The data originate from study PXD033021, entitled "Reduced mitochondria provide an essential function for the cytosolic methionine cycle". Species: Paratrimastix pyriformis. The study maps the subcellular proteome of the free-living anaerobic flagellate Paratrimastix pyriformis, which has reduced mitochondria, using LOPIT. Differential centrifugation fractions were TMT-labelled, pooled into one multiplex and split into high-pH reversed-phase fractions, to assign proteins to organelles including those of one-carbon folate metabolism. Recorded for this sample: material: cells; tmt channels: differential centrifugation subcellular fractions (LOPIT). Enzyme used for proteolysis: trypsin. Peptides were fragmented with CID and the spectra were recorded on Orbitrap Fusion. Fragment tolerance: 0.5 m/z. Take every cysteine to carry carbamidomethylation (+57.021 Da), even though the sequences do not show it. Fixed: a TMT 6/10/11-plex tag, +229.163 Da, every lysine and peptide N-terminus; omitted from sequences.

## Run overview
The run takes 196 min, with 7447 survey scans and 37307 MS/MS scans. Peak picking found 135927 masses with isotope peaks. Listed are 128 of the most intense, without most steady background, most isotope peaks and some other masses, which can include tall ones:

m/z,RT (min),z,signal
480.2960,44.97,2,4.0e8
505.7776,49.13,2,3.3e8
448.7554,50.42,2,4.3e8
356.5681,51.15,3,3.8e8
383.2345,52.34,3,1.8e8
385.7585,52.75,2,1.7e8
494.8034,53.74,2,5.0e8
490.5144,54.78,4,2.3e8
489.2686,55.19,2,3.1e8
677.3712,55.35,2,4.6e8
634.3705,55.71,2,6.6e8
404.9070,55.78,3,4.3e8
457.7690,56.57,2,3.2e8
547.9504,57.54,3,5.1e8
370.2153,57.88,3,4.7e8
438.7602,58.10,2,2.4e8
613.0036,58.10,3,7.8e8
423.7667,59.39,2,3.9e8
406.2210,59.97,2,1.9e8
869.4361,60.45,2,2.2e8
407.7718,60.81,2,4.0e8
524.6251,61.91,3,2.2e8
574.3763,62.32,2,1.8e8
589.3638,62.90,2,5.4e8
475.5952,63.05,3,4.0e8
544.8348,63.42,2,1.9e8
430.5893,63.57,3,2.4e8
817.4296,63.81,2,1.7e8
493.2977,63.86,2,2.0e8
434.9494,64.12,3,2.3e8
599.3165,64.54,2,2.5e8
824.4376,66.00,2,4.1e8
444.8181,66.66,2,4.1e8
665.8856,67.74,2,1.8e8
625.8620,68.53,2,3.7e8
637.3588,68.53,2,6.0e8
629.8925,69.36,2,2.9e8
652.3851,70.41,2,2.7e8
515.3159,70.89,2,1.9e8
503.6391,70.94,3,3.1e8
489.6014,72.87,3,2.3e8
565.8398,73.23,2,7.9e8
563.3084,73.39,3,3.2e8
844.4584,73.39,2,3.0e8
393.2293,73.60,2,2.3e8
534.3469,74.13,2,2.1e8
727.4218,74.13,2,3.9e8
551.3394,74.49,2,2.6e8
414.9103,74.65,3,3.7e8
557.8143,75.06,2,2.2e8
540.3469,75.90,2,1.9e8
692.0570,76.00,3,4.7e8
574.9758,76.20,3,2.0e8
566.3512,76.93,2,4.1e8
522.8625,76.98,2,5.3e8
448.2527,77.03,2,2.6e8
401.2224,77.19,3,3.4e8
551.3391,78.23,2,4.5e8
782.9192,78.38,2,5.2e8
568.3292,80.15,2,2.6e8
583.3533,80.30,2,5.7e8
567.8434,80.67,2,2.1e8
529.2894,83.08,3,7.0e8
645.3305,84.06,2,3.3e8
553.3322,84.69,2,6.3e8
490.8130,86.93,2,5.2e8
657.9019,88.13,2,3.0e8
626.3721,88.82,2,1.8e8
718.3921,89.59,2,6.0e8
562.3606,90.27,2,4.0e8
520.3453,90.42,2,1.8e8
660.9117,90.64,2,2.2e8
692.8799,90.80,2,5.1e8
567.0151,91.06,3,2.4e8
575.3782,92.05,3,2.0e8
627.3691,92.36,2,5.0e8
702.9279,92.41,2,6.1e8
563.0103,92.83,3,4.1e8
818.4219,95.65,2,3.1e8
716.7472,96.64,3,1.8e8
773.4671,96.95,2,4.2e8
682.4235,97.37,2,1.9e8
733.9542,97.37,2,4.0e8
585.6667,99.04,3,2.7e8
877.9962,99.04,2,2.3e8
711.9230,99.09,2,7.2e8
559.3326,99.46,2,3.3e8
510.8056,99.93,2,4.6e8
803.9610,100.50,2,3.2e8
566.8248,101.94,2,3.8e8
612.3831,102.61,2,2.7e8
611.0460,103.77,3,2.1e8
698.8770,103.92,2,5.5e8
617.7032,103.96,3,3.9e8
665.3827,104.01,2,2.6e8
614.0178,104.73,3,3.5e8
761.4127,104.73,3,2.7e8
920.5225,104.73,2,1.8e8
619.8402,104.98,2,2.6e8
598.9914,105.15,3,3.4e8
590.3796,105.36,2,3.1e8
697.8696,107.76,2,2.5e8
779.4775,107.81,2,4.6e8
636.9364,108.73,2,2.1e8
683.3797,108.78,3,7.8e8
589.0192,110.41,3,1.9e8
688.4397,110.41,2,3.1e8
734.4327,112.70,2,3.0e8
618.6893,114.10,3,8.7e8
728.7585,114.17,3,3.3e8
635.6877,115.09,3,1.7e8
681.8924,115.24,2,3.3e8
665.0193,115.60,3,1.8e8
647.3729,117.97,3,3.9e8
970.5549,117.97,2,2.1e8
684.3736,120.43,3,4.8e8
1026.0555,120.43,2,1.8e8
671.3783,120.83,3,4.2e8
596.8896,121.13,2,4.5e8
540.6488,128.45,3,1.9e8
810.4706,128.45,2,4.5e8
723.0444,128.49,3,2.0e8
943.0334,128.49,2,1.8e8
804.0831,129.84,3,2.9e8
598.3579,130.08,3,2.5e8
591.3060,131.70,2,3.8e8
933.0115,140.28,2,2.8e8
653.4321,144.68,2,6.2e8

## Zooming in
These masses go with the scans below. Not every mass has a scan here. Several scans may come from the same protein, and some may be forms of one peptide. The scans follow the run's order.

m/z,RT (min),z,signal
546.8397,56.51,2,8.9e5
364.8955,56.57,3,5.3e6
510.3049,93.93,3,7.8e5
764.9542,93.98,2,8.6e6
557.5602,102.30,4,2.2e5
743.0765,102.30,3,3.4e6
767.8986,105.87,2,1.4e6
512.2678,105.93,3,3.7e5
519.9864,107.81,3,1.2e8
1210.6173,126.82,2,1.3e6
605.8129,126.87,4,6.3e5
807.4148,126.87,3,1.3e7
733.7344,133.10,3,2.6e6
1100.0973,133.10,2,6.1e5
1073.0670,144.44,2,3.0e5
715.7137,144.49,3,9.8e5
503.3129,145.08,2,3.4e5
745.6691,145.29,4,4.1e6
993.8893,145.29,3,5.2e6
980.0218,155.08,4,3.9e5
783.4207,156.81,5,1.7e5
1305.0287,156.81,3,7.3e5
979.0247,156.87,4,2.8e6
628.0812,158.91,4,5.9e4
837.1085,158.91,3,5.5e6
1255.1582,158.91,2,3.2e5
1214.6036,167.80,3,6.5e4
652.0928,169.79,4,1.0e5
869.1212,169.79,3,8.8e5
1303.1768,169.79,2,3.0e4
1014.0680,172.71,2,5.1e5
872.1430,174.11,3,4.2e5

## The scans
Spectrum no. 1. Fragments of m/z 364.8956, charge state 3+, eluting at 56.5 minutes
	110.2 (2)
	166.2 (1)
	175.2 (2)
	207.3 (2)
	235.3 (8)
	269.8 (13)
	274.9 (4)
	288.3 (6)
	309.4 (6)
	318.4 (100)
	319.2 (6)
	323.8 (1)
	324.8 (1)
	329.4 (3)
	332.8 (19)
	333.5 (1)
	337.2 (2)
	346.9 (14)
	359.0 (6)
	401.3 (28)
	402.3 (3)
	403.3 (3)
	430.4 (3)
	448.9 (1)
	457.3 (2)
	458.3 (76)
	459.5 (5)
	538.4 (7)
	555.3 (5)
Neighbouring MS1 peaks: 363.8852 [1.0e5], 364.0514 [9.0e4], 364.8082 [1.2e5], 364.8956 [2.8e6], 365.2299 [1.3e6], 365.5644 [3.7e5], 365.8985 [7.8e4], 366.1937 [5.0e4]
Labelled peaks:
y1 +R 175.2
y2 +I 288.3
y3 +L 401.3
y4 +H 538.4
y4^2 269.8
y5^2 +P 318.4
b1 +V 329.4
b2 +E 458.3
b3 +P 555.3
b4^2 +H 346.9
b5^2 +L 403.3
a2 430.4
H immonium 110.2
y3 13C 402.3
Hits:
#1 VEPHLIR	99%
Source protein: Narbonolide/10-deoxymethynolide synthase PikA1 (PAPYR_8948, A0ABQ8U9J5)

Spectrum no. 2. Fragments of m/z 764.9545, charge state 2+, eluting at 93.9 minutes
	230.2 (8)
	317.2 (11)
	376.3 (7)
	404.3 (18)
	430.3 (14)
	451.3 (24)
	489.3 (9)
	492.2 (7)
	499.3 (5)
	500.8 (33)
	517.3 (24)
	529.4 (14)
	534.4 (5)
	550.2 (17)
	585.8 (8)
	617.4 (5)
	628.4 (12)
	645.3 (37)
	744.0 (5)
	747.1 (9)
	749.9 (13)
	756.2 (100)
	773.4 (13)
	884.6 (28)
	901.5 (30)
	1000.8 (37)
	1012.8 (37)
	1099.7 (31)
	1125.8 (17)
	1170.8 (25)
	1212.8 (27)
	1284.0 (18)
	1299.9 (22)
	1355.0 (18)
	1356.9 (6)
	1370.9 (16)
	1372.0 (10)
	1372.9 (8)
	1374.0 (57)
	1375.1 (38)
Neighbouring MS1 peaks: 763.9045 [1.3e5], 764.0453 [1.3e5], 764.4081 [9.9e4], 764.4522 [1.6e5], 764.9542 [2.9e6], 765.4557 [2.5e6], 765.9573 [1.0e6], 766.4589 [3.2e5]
Labelled peaks:
y4 430.3
y5 +V 529.4
y8 +QQV 884.6
y9 +Q 1012.8
y10 +L 1125.8
y11 +S 1212.8
b1 +S 317.2
b2 +S 404.3
b3 +L 517.3
b4 +Q 645.3
b5 +Q 773.4
b6 +Q 901.5
b7 +V 1000.8
b8 +V 1099.7
b9 +A 1170.8
b10 +L 1284.0
b11 +A 1355.0
b3-H2O 499.3
a2 376.3
a3 489.3
a4 617.4
y6 or b4-NH3 628.4
prec-H2O^2 756.2
Hits:
#1 SSLQQQVVALAR	99%
Source protein: Narbonolide/10-deoxymethynolide synthase PikA1 (PAPYR_8948, A0ABQ8U9J5)

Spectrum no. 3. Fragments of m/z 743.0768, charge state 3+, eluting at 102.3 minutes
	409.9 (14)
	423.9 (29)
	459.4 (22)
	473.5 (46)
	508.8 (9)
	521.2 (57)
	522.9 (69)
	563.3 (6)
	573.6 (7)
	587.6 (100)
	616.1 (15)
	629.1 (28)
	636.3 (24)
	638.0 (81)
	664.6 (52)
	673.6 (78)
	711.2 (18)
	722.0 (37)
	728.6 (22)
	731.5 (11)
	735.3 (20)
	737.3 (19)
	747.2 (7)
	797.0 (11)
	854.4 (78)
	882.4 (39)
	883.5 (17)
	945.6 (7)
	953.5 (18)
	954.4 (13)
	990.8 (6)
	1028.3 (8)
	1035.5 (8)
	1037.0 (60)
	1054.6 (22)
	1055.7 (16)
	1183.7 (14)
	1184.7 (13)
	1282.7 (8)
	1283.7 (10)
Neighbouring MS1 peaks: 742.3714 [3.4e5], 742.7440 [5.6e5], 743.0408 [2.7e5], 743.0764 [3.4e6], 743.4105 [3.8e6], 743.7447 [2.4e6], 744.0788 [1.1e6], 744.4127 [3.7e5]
Labelled peaks:
y4 521.2
y5 +D 636.3
y6 +V 735.3
y7 +F 882.4
y8 +A 953.5
y9 +T 1054.6
y10 +E 1183.7
y11 +V 1282.7
b4^2 423.9
b5 +V 945.6
b5^2 473.5
b6^2 +V 522.9
b8^2 +ET 638.0
b9^2 +A 673.6
b10^2 +F 747.2
b11^2 +V 797.0
b12^2 +D 854.4
b8-H2O^2 629.1
b9-H2O^2 664.6
b7^2 or b1 587.6
prec-H2O^3 737.3
y7 13C 883.5
y8 13C 954.4
y9 13C 1055.7
Hits:
#1 KTGTVVETAFVDMTNR	99%
Source protein: Narbonolide/10-deoxymethynolide synthase PikA1 (PAPYR_8948, A0ABQ8U9J5)

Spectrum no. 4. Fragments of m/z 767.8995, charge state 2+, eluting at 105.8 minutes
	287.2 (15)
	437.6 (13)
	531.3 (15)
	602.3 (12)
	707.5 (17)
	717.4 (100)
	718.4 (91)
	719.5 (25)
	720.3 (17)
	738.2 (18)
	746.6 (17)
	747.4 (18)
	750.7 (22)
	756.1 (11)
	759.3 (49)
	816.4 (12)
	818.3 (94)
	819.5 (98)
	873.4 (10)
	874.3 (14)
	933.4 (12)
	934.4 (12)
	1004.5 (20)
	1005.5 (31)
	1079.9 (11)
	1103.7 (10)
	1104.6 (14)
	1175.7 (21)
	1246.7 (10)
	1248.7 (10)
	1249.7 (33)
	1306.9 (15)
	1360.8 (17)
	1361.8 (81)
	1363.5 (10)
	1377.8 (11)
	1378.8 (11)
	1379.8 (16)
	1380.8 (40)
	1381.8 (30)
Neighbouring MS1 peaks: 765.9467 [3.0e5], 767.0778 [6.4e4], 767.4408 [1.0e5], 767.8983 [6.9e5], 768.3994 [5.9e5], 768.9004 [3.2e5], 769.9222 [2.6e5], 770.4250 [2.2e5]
Labelled peaks:
y8 818.3
y9 +D 933.4
y12 +PFA 1248.7
b1 +G 287.2
b4 +PFA 602.3
b5 +D 717.4
b6 +V 816.4
b7 +G 873.4
b9 +MV 1103.7
b12 +AAD 1360.8
y5 or b3 531.3
y10 or b8 1004.5
prec-H2O^2 759.3
Hits:
#1 GPFADVGMVAADR	99%
Source protein: Narbonolide/10-deoxymethynolide synthase PikA1 (PAPYR_8948, A0ABQ8U9J5)

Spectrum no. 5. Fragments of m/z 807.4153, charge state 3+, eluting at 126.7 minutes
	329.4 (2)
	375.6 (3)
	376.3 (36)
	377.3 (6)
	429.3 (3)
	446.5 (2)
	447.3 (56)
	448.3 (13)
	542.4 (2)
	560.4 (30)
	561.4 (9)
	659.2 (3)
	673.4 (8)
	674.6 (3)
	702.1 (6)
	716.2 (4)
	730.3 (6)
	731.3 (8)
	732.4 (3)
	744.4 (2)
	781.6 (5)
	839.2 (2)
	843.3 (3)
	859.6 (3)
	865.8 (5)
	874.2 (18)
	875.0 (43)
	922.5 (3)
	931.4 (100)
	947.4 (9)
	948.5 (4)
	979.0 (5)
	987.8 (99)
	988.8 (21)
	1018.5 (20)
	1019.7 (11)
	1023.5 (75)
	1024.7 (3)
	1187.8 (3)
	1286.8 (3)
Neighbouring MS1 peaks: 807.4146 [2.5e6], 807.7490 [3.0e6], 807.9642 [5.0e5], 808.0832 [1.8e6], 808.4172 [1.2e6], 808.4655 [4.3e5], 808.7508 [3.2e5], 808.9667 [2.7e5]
Labelled peaks:
y1 +K 376.3
y2 +A 447.3
y3 +I 560.4
y4 +L 673.4
y5 +A 744.4
y6 +D 859.6
y11^2 702.1
b5 731.3
b7 +SE 947.4
b8 +A 1018.5
b15^2 874.2
b16^2 +L 931.4
b17^2 +I 987.8
b18^2 +A 1023.5
y2-H2O 429.3
y3-H2O 542.4
y1 13C 377.3
y2 13C 448.3
y3 13C 561.4
b5 13C 732.4
b7 13C 948.5
b8 13C 1019.7
Hits:
#1 VDESASEAPADEMDALIAK	99%
Source protein: Narbonolide/10-deoxymethynolide synthase PikA1 (PAPYR_8948, A0ABQ8U9J5)

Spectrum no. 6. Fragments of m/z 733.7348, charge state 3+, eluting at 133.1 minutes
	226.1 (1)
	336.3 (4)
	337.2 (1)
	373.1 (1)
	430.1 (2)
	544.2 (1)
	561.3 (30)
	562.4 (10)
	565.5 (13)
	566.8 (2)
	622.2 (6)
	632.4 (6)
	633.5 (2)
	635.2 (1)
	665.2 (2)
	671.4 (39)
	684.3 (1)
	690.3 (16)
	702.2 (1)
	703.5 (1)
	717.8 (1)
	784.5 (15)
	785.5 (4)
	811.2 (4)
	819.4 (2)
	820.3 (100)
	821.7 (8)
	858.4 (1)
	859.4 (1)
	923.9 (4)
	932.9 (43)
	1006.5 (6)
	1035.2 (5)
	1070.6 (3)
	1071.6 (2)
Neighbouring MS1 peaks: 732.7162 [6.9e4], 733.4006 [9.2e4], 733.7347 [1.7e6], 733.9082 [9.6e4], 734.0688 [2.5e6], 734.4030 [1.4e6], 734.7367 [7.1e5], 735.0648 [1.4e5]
Labelled peaks:
y3 +FGL 336.3
y5 +PQ 561.3
y6 +A 632.4
y10 1070.6
b8^2 565.5
b10^2 +PD 671.4
b12^2 +PE 784.5
b13^2 +A 820.3
b15^2 +PQ 932.9
b16^2 +F 1006.5
b13-H2O^2 811.2
y5 13C 562.4
y6 13C 633.5
y10 13C 1071.6
Hits:
#1 TIESIVTRPDPEAPQFGL	90%
Source protein: Narbonolide/10-deoxymethynolide synthase PikA1 (PAPYR_8948, A0ABQ8U9J5)

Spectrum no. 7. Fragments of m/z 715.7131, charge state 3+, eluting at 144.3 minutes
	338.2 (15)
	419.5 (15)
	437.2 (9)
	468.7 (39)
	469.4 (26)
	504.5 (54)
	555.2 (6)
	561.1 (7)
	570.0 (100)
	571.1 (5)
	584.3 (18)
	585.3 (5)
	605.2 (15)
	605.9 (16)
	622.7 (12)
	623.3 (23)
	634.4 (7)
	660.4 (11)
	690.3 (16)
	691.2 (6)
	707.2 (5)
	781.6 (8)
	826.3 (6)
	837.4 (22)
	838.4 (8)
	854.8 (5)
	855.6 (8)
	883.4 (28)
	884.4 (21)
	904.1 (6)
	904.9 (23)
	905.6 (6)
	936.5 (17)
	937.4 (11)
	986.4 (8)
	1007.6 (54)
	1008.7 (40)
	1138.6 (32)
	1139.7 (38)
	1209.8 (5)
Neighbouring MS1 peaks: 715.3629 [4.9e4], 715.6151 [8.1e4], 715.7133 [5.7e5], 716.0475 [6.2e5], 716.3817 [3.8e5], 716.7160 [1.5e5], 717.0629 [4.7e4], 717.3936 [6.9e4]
Labelled peaks:
y2 +YR 338.2
y3 +V 437.2
y4 +F 584.3
y6 +LE 826.3
y7 +G 883.4
y10 +PSA 1138.6
y10^2 570.0
y11 +A 1209.8
y11^2 605.2
b4 690.3
b5 +F 837.4
b6 +V 936.5
b7 +A 1007.6
b7^2 504.5
b11^2 660.4
b13^2 +LE 781.6
b14^2 +F 854.8
b15^2 +V 904.9
b6^2 or y8-H2O^2 468.7
y4 13C 585.3
b4 13C 691.2
b5 13C 838.4
b6 13C 937.4
b7 13C 1008.7
Hits:
#1 M(ox)LAEFVAPSAGLEFVYR	99%
Source protein: Narbonolide/10-deoxymethynolide synthase PikA1 (PAPYR_8948, A0ABQ8U9J5)

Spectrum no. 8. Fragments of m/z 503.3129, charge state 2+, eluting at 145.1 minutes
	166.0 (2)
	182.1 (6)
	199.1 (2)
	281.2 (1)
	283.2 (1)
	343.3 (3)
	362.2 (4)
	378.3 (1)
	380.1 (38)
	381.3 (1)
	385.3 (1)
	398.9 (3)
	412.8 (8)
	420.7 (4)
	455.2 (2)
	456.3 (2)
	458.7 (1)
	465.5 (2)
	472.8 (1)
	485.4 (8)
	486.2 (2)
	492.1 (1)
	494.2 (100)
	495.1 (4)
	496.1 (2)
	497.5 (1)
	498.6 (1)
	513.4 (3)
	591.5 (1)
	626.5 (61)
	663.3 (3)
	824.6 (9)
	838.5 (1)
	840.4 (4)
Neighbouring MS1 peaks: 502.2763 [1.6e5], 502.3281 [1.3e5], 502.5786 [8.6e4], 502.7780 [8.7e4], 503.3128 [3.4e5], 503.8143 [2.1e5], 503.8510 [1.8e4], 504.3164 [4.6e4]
Labelled peaks:
y1 +Y 182.1
y3 +PT 380.1
y6 +LGL 663.3
b1 +L 343.3
b2 +L 456.3
b3 +G 513.4
b4 +L 626.5
b6 +PT 824.6
y3-H2O 362.2
a3 485.4
prec-H2O^2 494.2
y3 13C 381.3
Hits:
#1 LLGLPTY	99%
Source protein: Narbonolide/10-deoxymethynolide synthase PikA1 (PAPYR_8948, A0ABQ8U9J5)

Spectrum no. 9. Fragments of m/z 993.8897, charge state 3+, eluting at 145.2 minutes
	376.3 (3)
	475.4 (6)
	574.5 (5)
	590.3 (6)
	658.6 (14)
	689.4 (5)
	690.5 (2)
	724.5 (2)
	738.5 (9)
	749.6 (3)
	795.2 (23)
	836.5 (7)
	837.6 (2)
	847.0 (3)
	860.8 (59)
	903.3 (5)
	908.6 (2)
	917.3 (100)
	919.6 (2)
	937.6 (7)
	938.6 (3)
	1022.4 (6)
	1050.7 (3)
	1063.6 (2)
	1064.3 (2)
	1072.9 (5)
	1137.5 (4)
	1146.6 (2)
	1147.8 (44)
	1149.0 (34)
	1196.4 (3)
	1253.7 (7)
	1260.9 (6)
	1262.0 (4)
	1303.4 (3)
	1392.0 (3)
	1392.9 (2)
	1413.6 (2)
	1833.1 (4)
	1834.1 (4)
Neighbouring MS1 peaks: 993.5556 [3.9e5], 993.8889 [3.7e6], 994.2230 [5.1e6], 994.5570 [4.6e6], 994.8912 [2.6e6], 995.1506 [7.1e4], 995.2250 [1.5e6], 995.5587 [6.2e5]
Labelled peaks:
y1 +K 376.3
y2 +V 475.4
y3 +D 590.3
y4 +V 689.4
y5 +F 836.5
y6 +T 937.6
y7 +L 1050.7
y8 +P 1147.8
y8^2 574.5
y9 +L 1260.9
y10 +M 1392.0
b8^2 658.6
b9^2 +C 738.5
b10^2 +L 795.2
b11^2 +M 860.8
b12 +L 1833.1
b12^2 917.3
b14^2 +PL 1022.4
b15^2 +T 1072.9
b16^2 +F 1146.6
y4 13C 690.5
y5 13C 837.6
y6 13C 938.6
y8 13C 1149.0
y9 13C 1262.0
y10 13C 1392.9
b12 13C 1834.1
Hits:
#1 IKENAGEDCLMLPLTFVDVK	99%
Source protein: Narbonolide/10-deoxymethynolide synthase PikA1 (PAPYR_8948, A0ABQ8U9J5)

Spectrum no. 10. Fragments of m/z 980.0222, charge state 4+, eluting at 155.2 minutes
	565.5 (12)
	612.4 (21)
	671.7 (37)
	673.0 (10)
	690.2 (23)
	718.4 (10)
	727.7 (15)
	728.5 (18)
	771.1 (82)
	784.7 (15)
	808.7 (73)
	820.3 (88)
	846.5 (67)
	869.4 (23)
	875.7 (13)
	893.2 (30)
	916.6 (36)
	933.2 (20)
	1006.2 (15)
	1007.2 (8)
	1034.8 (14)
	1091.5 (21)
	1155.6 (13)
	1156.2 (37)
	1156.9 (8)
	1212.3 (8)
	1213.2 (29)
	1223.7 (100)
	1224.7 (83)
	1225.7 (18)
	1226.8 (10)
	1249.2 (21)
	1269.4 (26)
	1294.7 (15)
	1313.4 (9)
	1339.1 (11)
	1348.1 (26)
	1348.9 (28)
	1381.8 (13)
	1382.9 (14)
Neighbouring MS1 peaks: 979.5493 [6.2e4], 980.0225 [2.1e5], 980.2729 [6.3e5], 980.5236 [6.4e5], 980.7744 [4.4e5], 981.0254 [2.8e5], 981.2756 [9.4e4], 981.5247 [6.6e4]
Labelled peaks:
y10 1223.7
y10^2 612.4
y11 +A 1294.7
y12 +S 1381.8
b8^2 565.5
b10^2 +PD 671.7
b12^2 +PE 784.7
b13^2 +A 820.3
b16^2 +PQF 1006.2
b17^2 +G 1034.8
b19^2 +LE 1155.6
b20^2 +L 1212.3
b23^2 +ISA 1348.1
y16-H2O^2 916.6
y19^2 or b18^2 1091.5
y10 13C 1224.7
y12 13C 1382.9
Hits:
#1 TIESIVTRPDPEAPQFGLELISAPAYNSVQW(kyn)VR	35%
#2 another sequence or form	65%
Source protein: Narbonolide/10-deoxymethynolide synthase PikA1 (PAPYR_8948, A0ABQ8U9J5), if the peptide is right

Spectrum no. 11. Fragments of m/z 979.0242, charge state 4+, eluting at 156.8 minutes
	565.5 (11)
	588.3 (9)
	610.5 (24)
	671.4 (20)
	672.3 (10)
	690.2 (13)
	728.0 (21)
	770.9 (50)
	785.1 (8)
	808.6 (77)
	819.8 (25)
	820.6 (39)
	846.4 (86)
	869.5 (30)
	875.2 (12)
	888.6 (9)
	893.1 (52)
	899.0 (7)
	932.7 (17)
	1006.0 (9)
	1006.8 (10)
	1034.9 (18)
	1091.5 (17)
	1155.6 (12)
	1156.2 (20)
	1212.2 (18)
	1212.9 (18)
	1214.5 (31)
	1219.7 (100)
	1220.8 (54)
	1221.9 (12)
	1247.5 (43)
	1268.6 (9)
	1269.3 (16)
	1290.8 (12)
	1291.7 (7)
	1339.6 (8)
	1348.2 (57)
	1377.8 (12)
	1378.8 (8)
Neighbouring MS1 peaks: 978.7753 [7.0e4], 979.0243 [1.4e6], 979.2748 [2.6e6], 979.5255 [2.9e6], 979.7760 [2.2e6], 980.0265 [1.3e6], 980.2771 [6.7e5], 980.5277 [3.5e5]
Labelled peaks:
y4 588.3
y7 +NSV 888.6
y10 +PAY 1219.7
y10^2 610.5
y11 +A 1290.8
y12 +S 1377.8
b8^2 565.5
b15^2 932.7
b16^2 +F 1006.0
b17^2 +G 1034.9
b18^2 +L 1091.5
b19^2 +E 1155.6
b20^2 +L 1212.2
b21^2 +I 1268.6
y10 13C 1220.8
y11 13C 1291.7
y12 13C 1378.8
Hits:
#1 TIESIVTRPDPEAPQFGLELISAPAYNSVQWVR	90%
Source protein: Narbonolide/10-deoxymethynolide synthase PikA1 (PAPYR_8948, A0ABQ8U9J5)

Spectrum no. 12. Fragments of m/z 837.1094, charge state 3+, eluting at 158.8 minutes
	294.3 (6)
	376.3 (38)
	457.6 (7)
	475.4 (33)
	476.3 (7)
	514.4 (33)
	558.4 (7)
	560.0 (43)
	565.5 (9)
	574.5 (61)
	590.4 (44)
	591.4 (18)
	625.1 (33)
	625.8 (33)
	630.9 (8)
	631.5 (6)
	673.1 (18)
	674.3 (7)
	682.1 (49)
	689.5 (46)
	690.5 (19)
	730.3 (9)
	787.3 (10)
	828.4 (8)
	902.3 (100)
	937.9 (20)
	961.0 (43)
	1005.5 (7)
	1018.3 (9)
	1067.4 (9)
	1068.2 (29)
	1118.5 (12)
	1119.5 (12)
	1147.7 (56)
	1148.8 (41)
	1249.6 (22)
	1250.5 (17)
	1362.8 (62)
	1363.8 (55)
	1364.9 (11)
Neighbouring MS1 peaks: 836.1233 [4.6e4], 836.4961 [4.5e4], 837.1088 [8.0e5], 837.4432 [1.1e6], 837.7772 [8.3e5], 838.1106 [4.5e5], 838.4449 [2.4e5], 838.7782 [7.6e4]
Compared with scan 9, this peptide measures about 470.34 Da lighter. The peaks in common include that scan's y1, y2, y3, y4, y8 and y8^2. Shifted by that mass, divided by the ion's charge: that scan's b10^2 to 560.0 (b8^2 here), b11^2 to 625.1 (b9^2 here), b12 to 1362.8 (b10 here), b12^2 to 682.1 (b10^2 here), b14^2 to 787.3 (b12^2 here).
Labelled peaks:
y1 +K 376.3
y2 +V 475.4
y3 +D 590.4
y4 +V 689.5
y8 1147.7
y8^2 574.5
y9^2 +L 630.9
b5 730.3
b7 +DC 1005.5
b8 +L 1118.5
b8^2 560.0
b9 +M 1249.6
b9^2 625.1
b10 +L 1362.8
b10^2 682.1
b12^2 +PL 787.3
b15^2 +TFV 961.0
b16^2 +D 1018.3
y2 13C 476.3
y3 13C 591.4
y4 13C 690.5
y8 13C 1148.8
b9 13C 1250.5
b10 13C 1363.8
Hits:
#1 ENAGEDCLMLPLTFVDVK	99%
Source protein: Narbonolide/10-deoxymethynolide synthase PikA1 (PAPYR_8948, A0ABQ8U9J5)

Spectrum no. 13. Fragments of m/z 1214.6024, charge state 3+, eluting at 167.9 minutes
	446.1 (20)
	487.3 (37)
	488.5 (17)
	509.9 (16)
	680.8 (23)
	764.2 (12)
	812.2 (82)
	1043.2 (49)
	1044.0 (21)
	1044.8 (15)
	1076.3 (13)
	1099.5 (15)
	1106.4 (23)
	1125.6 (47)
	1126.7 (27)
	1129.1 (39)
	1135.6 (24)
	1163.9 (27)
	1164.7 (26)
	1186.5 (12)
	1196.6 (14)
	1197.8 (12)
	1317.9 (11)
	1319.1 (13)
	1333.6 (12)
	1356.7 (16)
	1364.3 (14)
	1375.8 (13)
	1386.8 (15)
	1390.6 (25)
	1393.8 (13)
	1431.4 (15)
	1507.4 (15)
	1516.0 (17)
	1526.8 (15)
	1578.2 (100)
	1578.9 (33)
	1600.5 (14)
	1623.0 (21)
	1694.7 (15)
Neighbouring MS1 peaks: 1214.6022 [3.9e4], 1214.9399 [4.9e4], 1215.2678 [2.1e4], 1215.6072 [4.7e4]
Labelled peaks:
y13 1386.8
y25^2 1390.6
b7^2 509.9
b10^2 +VDQ 680.8
b12 +FD 1623.0
b12^2 812.2
b16^2 1043.2
b19^2 +GIA 1163.9
b22^2 +PIE 1333.6
y4 or b3 487.3
y28^2 or b27^2 1578.2
Hits:
#1 EAGFLDRVDQFDAPFFGIAPIEAATMDPSQR selected as M+1	60%
#2 EAGFLDRVDQ(deam)FDAPFFGIAPIEAATMDPSQR	5%
#3 another sequence or form	35%
Source protein: Narbonolide/10-deoxymethynolide synthase PikA1 (PAPYR_8948, A0ABQ8U9J5), if the peptide is right

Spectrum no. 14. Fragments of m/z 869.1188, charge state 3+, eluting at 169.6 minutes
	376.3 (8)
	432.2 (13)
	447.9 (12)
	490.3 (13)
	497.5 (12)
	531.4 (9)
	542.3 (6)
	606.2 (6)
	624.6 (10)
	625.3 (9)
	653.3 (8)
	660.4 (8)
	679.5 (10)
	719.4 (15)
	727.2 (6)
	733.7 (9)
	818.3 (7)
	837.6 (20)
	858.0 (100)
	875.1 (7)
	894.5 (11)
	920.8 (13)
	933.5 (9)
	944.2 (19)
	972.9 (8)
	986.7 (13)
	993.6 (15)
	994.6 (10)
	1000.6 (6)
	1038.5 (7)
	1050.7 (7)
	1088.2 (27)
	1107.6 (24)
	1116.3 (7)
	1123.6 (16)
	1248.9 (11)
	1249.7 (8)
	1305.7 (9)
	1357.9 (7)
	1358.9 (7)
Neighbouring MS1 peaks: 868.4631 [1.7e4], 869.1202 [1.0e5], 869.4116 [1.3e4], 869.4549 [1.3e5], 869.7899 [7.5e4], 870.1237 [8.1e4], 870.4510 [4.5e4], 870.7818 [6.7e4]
Labelled peaks:
y4 432.2
y5 +V 531.4
y7 +GM 719.4
y9 +DV 933.5
y12^2 +PFA 625.3
y13 +G 1305.7
y13^2 653.3
b4 542.3
b8 894.5
b8^2 447.9
b9 +V 993.6
b9^2 497.5
b12 +CFG 1357.9
b12^2 679.5
b17^2 944.2
b19^2 +GM 1038.5
b9 13C 994.6
Hits:
#1 AAGLPALAVCFGPFADVGMVAADR	90%
Source protein: Narbonolide/10-deoxymethynolide synthase PikA1 (PAPYR_8948, A0ABQ8U9J5)

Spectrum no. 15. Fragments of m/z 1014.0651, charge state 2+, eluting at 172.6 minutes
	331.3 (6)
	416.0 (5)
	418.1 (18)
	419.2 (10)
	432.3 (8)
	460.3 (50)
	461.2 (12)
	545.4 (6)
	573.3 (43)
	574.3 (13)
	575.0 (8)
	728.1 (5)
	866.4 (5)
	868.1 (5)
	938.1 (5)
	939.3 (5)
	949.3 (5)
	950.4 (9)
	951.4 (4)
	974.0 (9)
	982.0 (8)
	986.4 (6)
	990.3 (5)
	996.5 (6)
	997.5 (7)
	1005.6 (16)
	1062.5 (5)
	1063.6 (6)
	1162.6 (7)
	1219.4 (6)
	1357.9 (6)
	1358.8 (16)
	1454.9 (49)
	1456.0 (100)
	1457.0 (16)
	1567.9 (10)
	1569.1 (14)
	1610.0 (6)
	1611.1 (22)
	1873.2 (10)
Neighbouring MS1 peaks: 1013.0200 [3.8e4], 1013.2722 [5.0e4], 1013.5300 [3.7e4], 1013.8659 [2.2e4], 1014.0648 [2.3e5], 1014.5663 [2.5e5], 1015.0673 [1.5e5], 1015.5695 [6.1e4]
Labelled peaks:
y3 +WGR 418.1
y8 949.3
y9 +L 1062.5
y12 +PVV 1357.9
y13 +P 1454.9
y13^2 728.1
y14 +L 1567.9
b1 +T 331.3
b2 +E 460.3
b3 +L 573.3
b6 +PPV 866.4
b13 1610.0
a2 432.3
a3 545.4
b2 13C 461.2
b3 13C 574.3
Hits:
#1 TELPPVVLLATMDWGR	99%
Source protein: Narbonolide/10-deoxymethynolide synthase PikA1 (PAPYR_8948, A0ABQ8U9J5)

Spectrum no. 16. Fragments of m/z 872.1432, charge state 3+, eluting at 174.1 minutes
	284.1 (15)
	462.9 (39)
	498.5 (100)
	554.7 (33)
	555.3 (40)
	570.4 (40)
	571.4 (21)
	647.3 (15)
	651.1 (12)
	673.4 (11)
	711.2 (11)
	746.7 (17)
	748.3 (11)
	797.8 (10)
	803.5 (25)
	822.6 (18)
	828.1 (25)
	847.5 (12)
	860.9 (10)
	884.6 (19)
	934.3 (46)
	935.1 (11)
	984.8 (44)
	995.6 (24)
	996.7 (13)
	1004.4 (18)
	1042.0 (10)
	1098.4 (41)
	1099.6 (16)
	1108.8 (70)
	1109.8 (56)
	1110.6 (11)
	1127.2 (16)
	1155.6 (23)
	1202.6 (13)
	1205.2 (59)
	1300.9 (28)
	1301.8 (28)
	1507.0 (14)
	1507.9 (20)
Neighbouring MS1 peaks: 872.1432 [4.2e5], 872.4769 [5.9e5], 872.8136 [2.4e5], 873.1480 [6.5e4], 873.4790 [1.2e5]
Labelled peaks:
y8 647.3
y9 +T 748.3
y10 +V 847.5
y17 1507.0
b4 570.4
b8^2 462.9
b9 +A 995.6
b9^2 498.5
b10 +L 1108.8
b14^2 711.2
b15^2 +A 746.7
b16^2 +Y 828.1
b17^2 +L 884.6
b18^2 +V 934.3
b19^2 +T 984.8
b21^2 +GG 1042.0
b22^2 +L 1098.4
b24^2 +GG 1155.6
b13-H2O^2 673.4
b9 13C 996.7
b10 13C 1109.8
Hits:
#1 AVAVPADAALPTGGAYLVTGGLGGVGM	60%
#2 another sequence or form	40%
Source protein: Narbonolide/10-deoxymethynolide synthase PikA1 (PAPYR_8948, A0ABQ8U9J5), if the peptide is right

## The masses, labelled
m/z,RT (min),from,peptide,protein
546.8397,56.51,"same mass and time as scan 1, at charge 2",VEPHLIR,Narbonolide/10-deoxymethynolide synthase PikA1 (A0ABQ8U9J5)
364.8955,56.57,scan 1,VEPHLIR,Narbonolide/10-deoxymethynolide synthase PikA1 (A0ABQ8U9J5)
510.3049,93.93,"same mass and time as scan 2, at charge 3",SSLQQQVVALAR,Narbonolide/10-deoxymethynolide synthase PikA1 (A0ABQ8U9J5)
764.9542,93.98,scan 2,SSLQQQVVALAR,Narbonolide/10-deoxymethynolide synthase PikA1 (A0ABQ8U9J5)
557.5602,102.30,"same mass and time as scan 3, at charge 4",KTGTVVETAFVDMTNR,Narbonolide/10-deoxymethynolide synthase PikA1 (A0ABQ8U9J5)
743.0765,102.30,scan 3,KTGTVVETAFVDMTNR,Narbonolide/10-deoxymethynolide synthase PikA1 (A0ABQ8U9J5)
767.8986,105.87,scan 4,GPFADVGMVAADR,Narbonolide/10-deoxymethynolide synthase PikA1 (A0ABQ8U9J5)
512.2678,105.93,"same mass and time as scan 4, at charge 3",GPFADVGMVAADR,Narbonolide/10-deoxymethynolide synthase PikA1 (A0ABQ8U9J5)
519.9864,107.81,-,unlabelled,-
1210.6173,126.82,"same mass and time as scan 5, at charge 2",VDESASEAPADEMDALIAK,Narbonolide/10-deoxymethynolide synthase PikA1 (A0ABQ8U9J5)
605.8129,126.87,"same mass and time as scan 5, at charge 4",VDESASEAPADEMDALIAK,Narbonolide/10-deoxymethynolide synthase PikA1 (A0ABQ8U9J5)
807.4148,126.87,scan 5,VDESASEAPADEMDALIAK,Narbonolide/10-deoxymethynolide synthase PikA1 (A0ABQ8U9J5)
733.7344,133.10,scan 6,TIESIVTRPDPEAPQFGL,Narbonolide/10-deoxymethynolide synthase PikA1 (A0ABQ8U9J5)
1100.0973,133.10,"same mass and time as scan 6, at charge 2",TIESIVTRPDPEAPQFGL,Narbonolide/10-deoxymethynolide synthase PikA1 (A0ABQ8U9J5)
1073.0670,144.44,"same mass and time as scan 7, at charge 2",M(ox)LAEFVAPSAGLEFVYR,Narbonolide/10-deoxymethynolide synthase PikA1 (A0ABQ8U9J5)
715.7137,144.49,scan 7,M(ox)LAEFVAPSAGLEFVYR,Narbonolide/10-deoxymethynolide synthase PikA1 (A0ABQ8U9J5)
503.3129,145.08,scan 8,LLGLPTY,Narbonolide/10-deoxymethynolide synthase PikA1 (A0ABQ8U9J5)
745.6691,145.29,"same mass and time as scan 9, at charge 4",IKENAGEDCLMLPLTFVDVK,Narbonolide/10-deoxymethynolide synthase PikA1 (A0ABQ8U9J5)
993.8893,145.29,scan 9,IKENAGEDCLMLPLTFVDVK,Narbonolide/10-deoxymethynolide synthase PikA1 (A0ABQ8U9J5)
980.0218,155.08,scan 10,TIESIVTRPDPEAPQFGLELISAPAYNSVQW(kyn)VR (only a guess),"Narbonolide/10-deoxymethynolide synthase PikA1 (A0ABQ8U9J5), if the peptide is right"
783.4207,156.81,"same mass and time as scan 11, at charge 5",TIESIVTRPDPEAPQFGLELISAPAYNSVQWVR,Narbonolide/10-deoxymethynolide synthase PikA1 (A0ABQ8U9J5)
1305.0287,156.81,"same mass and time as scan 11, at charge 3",TIESIVTRPDPEAPQFGLELISAPAYNSVQWVR,Narbonolide/10-deoxymethynolide synthase PikA1 (A0ABQ8U9J5)
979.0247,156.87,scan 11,TIESIVTRPDPEAPQFGLELISAPAYNSVQWVR,Narbonolide/10-deoxymethynolide synthase PikA1 (A0ABQ8U9J5)
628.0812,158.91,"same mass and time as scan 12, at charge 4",ENAGEDCLMLPLTFVDVK,Narbonolide/10-deoxymethynolide synthase PikA1 (A0ABQ8U9J5)
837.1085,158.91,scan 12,ENAGEDCLMLPLTFVDVK,Narbonolide/10-deoxymethynolide synthase PikA1 (A0ABQ8U9J5)
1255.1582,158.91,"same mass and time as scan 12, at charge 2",ENAGEDCLMLPLTFVDVK,Narbonolide/10-deoxymethynolide synthase PikA1 (A0ABQ8U9J5)
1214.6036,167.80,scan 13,EAGFLDRVDQFDAPFFGIAPIEAATMDPSQR selected as M+1 (uncertain),"Narbonolide/10-deoxymethynolide synthase PikA1 (A0ABQ8U9J5), if the peptide is right"
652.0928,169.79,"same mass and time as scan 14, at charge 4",AAGLPALAVCFGPFADVGMVAADR,Narbonolide/10-deoxymethynolide synthase PikA1 (A0ABQ8U9J5)
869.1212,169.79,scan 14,AAGLPALAVCFGPFADVGMVAADR,Narbonolide/10-deoxymethynolide synthase PikA1 (A0ABQ8U9J5)
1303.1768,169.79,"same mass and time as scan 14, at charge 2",AAGLPALAVCFGPFADVGMVAADR,Narbonolide/10-deoxymethynolide synthase PikA1 (A0ABQ8U9J5)
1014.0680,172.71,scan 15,TELPPVVLLATMDWGR,Narbonolide/10-deoxymethynolide synthase PikA1 (A0ABQ8U9J5)
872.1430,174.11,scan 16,AVAVPADAALPTGGAYLVTGGLGGVGM (uncertain),"Narbonolide/10-deoxymethynolide synthase PikA1 (A0ABQ8U9J5), if the peptide is right"

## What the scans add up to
- Scans 1, 2, 3, 4, 5, 6, 7, 8, 9, 11, 12, 14 and 15: 13 peptides of Narbonolide/10-deoxymethynolide synthase PikA1 (PAPYR_8948, A0ABQ8U9J5). These scans cover residues 1897-1903, 2023-2055, 2167-2186, 2443-2459, 2531-2546, 2591-2614, 2617-2623, 2647-2662, 2702-2713 and 2777-2795 of its 17079 residues. Scans 10, 13 and 16 may belong here too.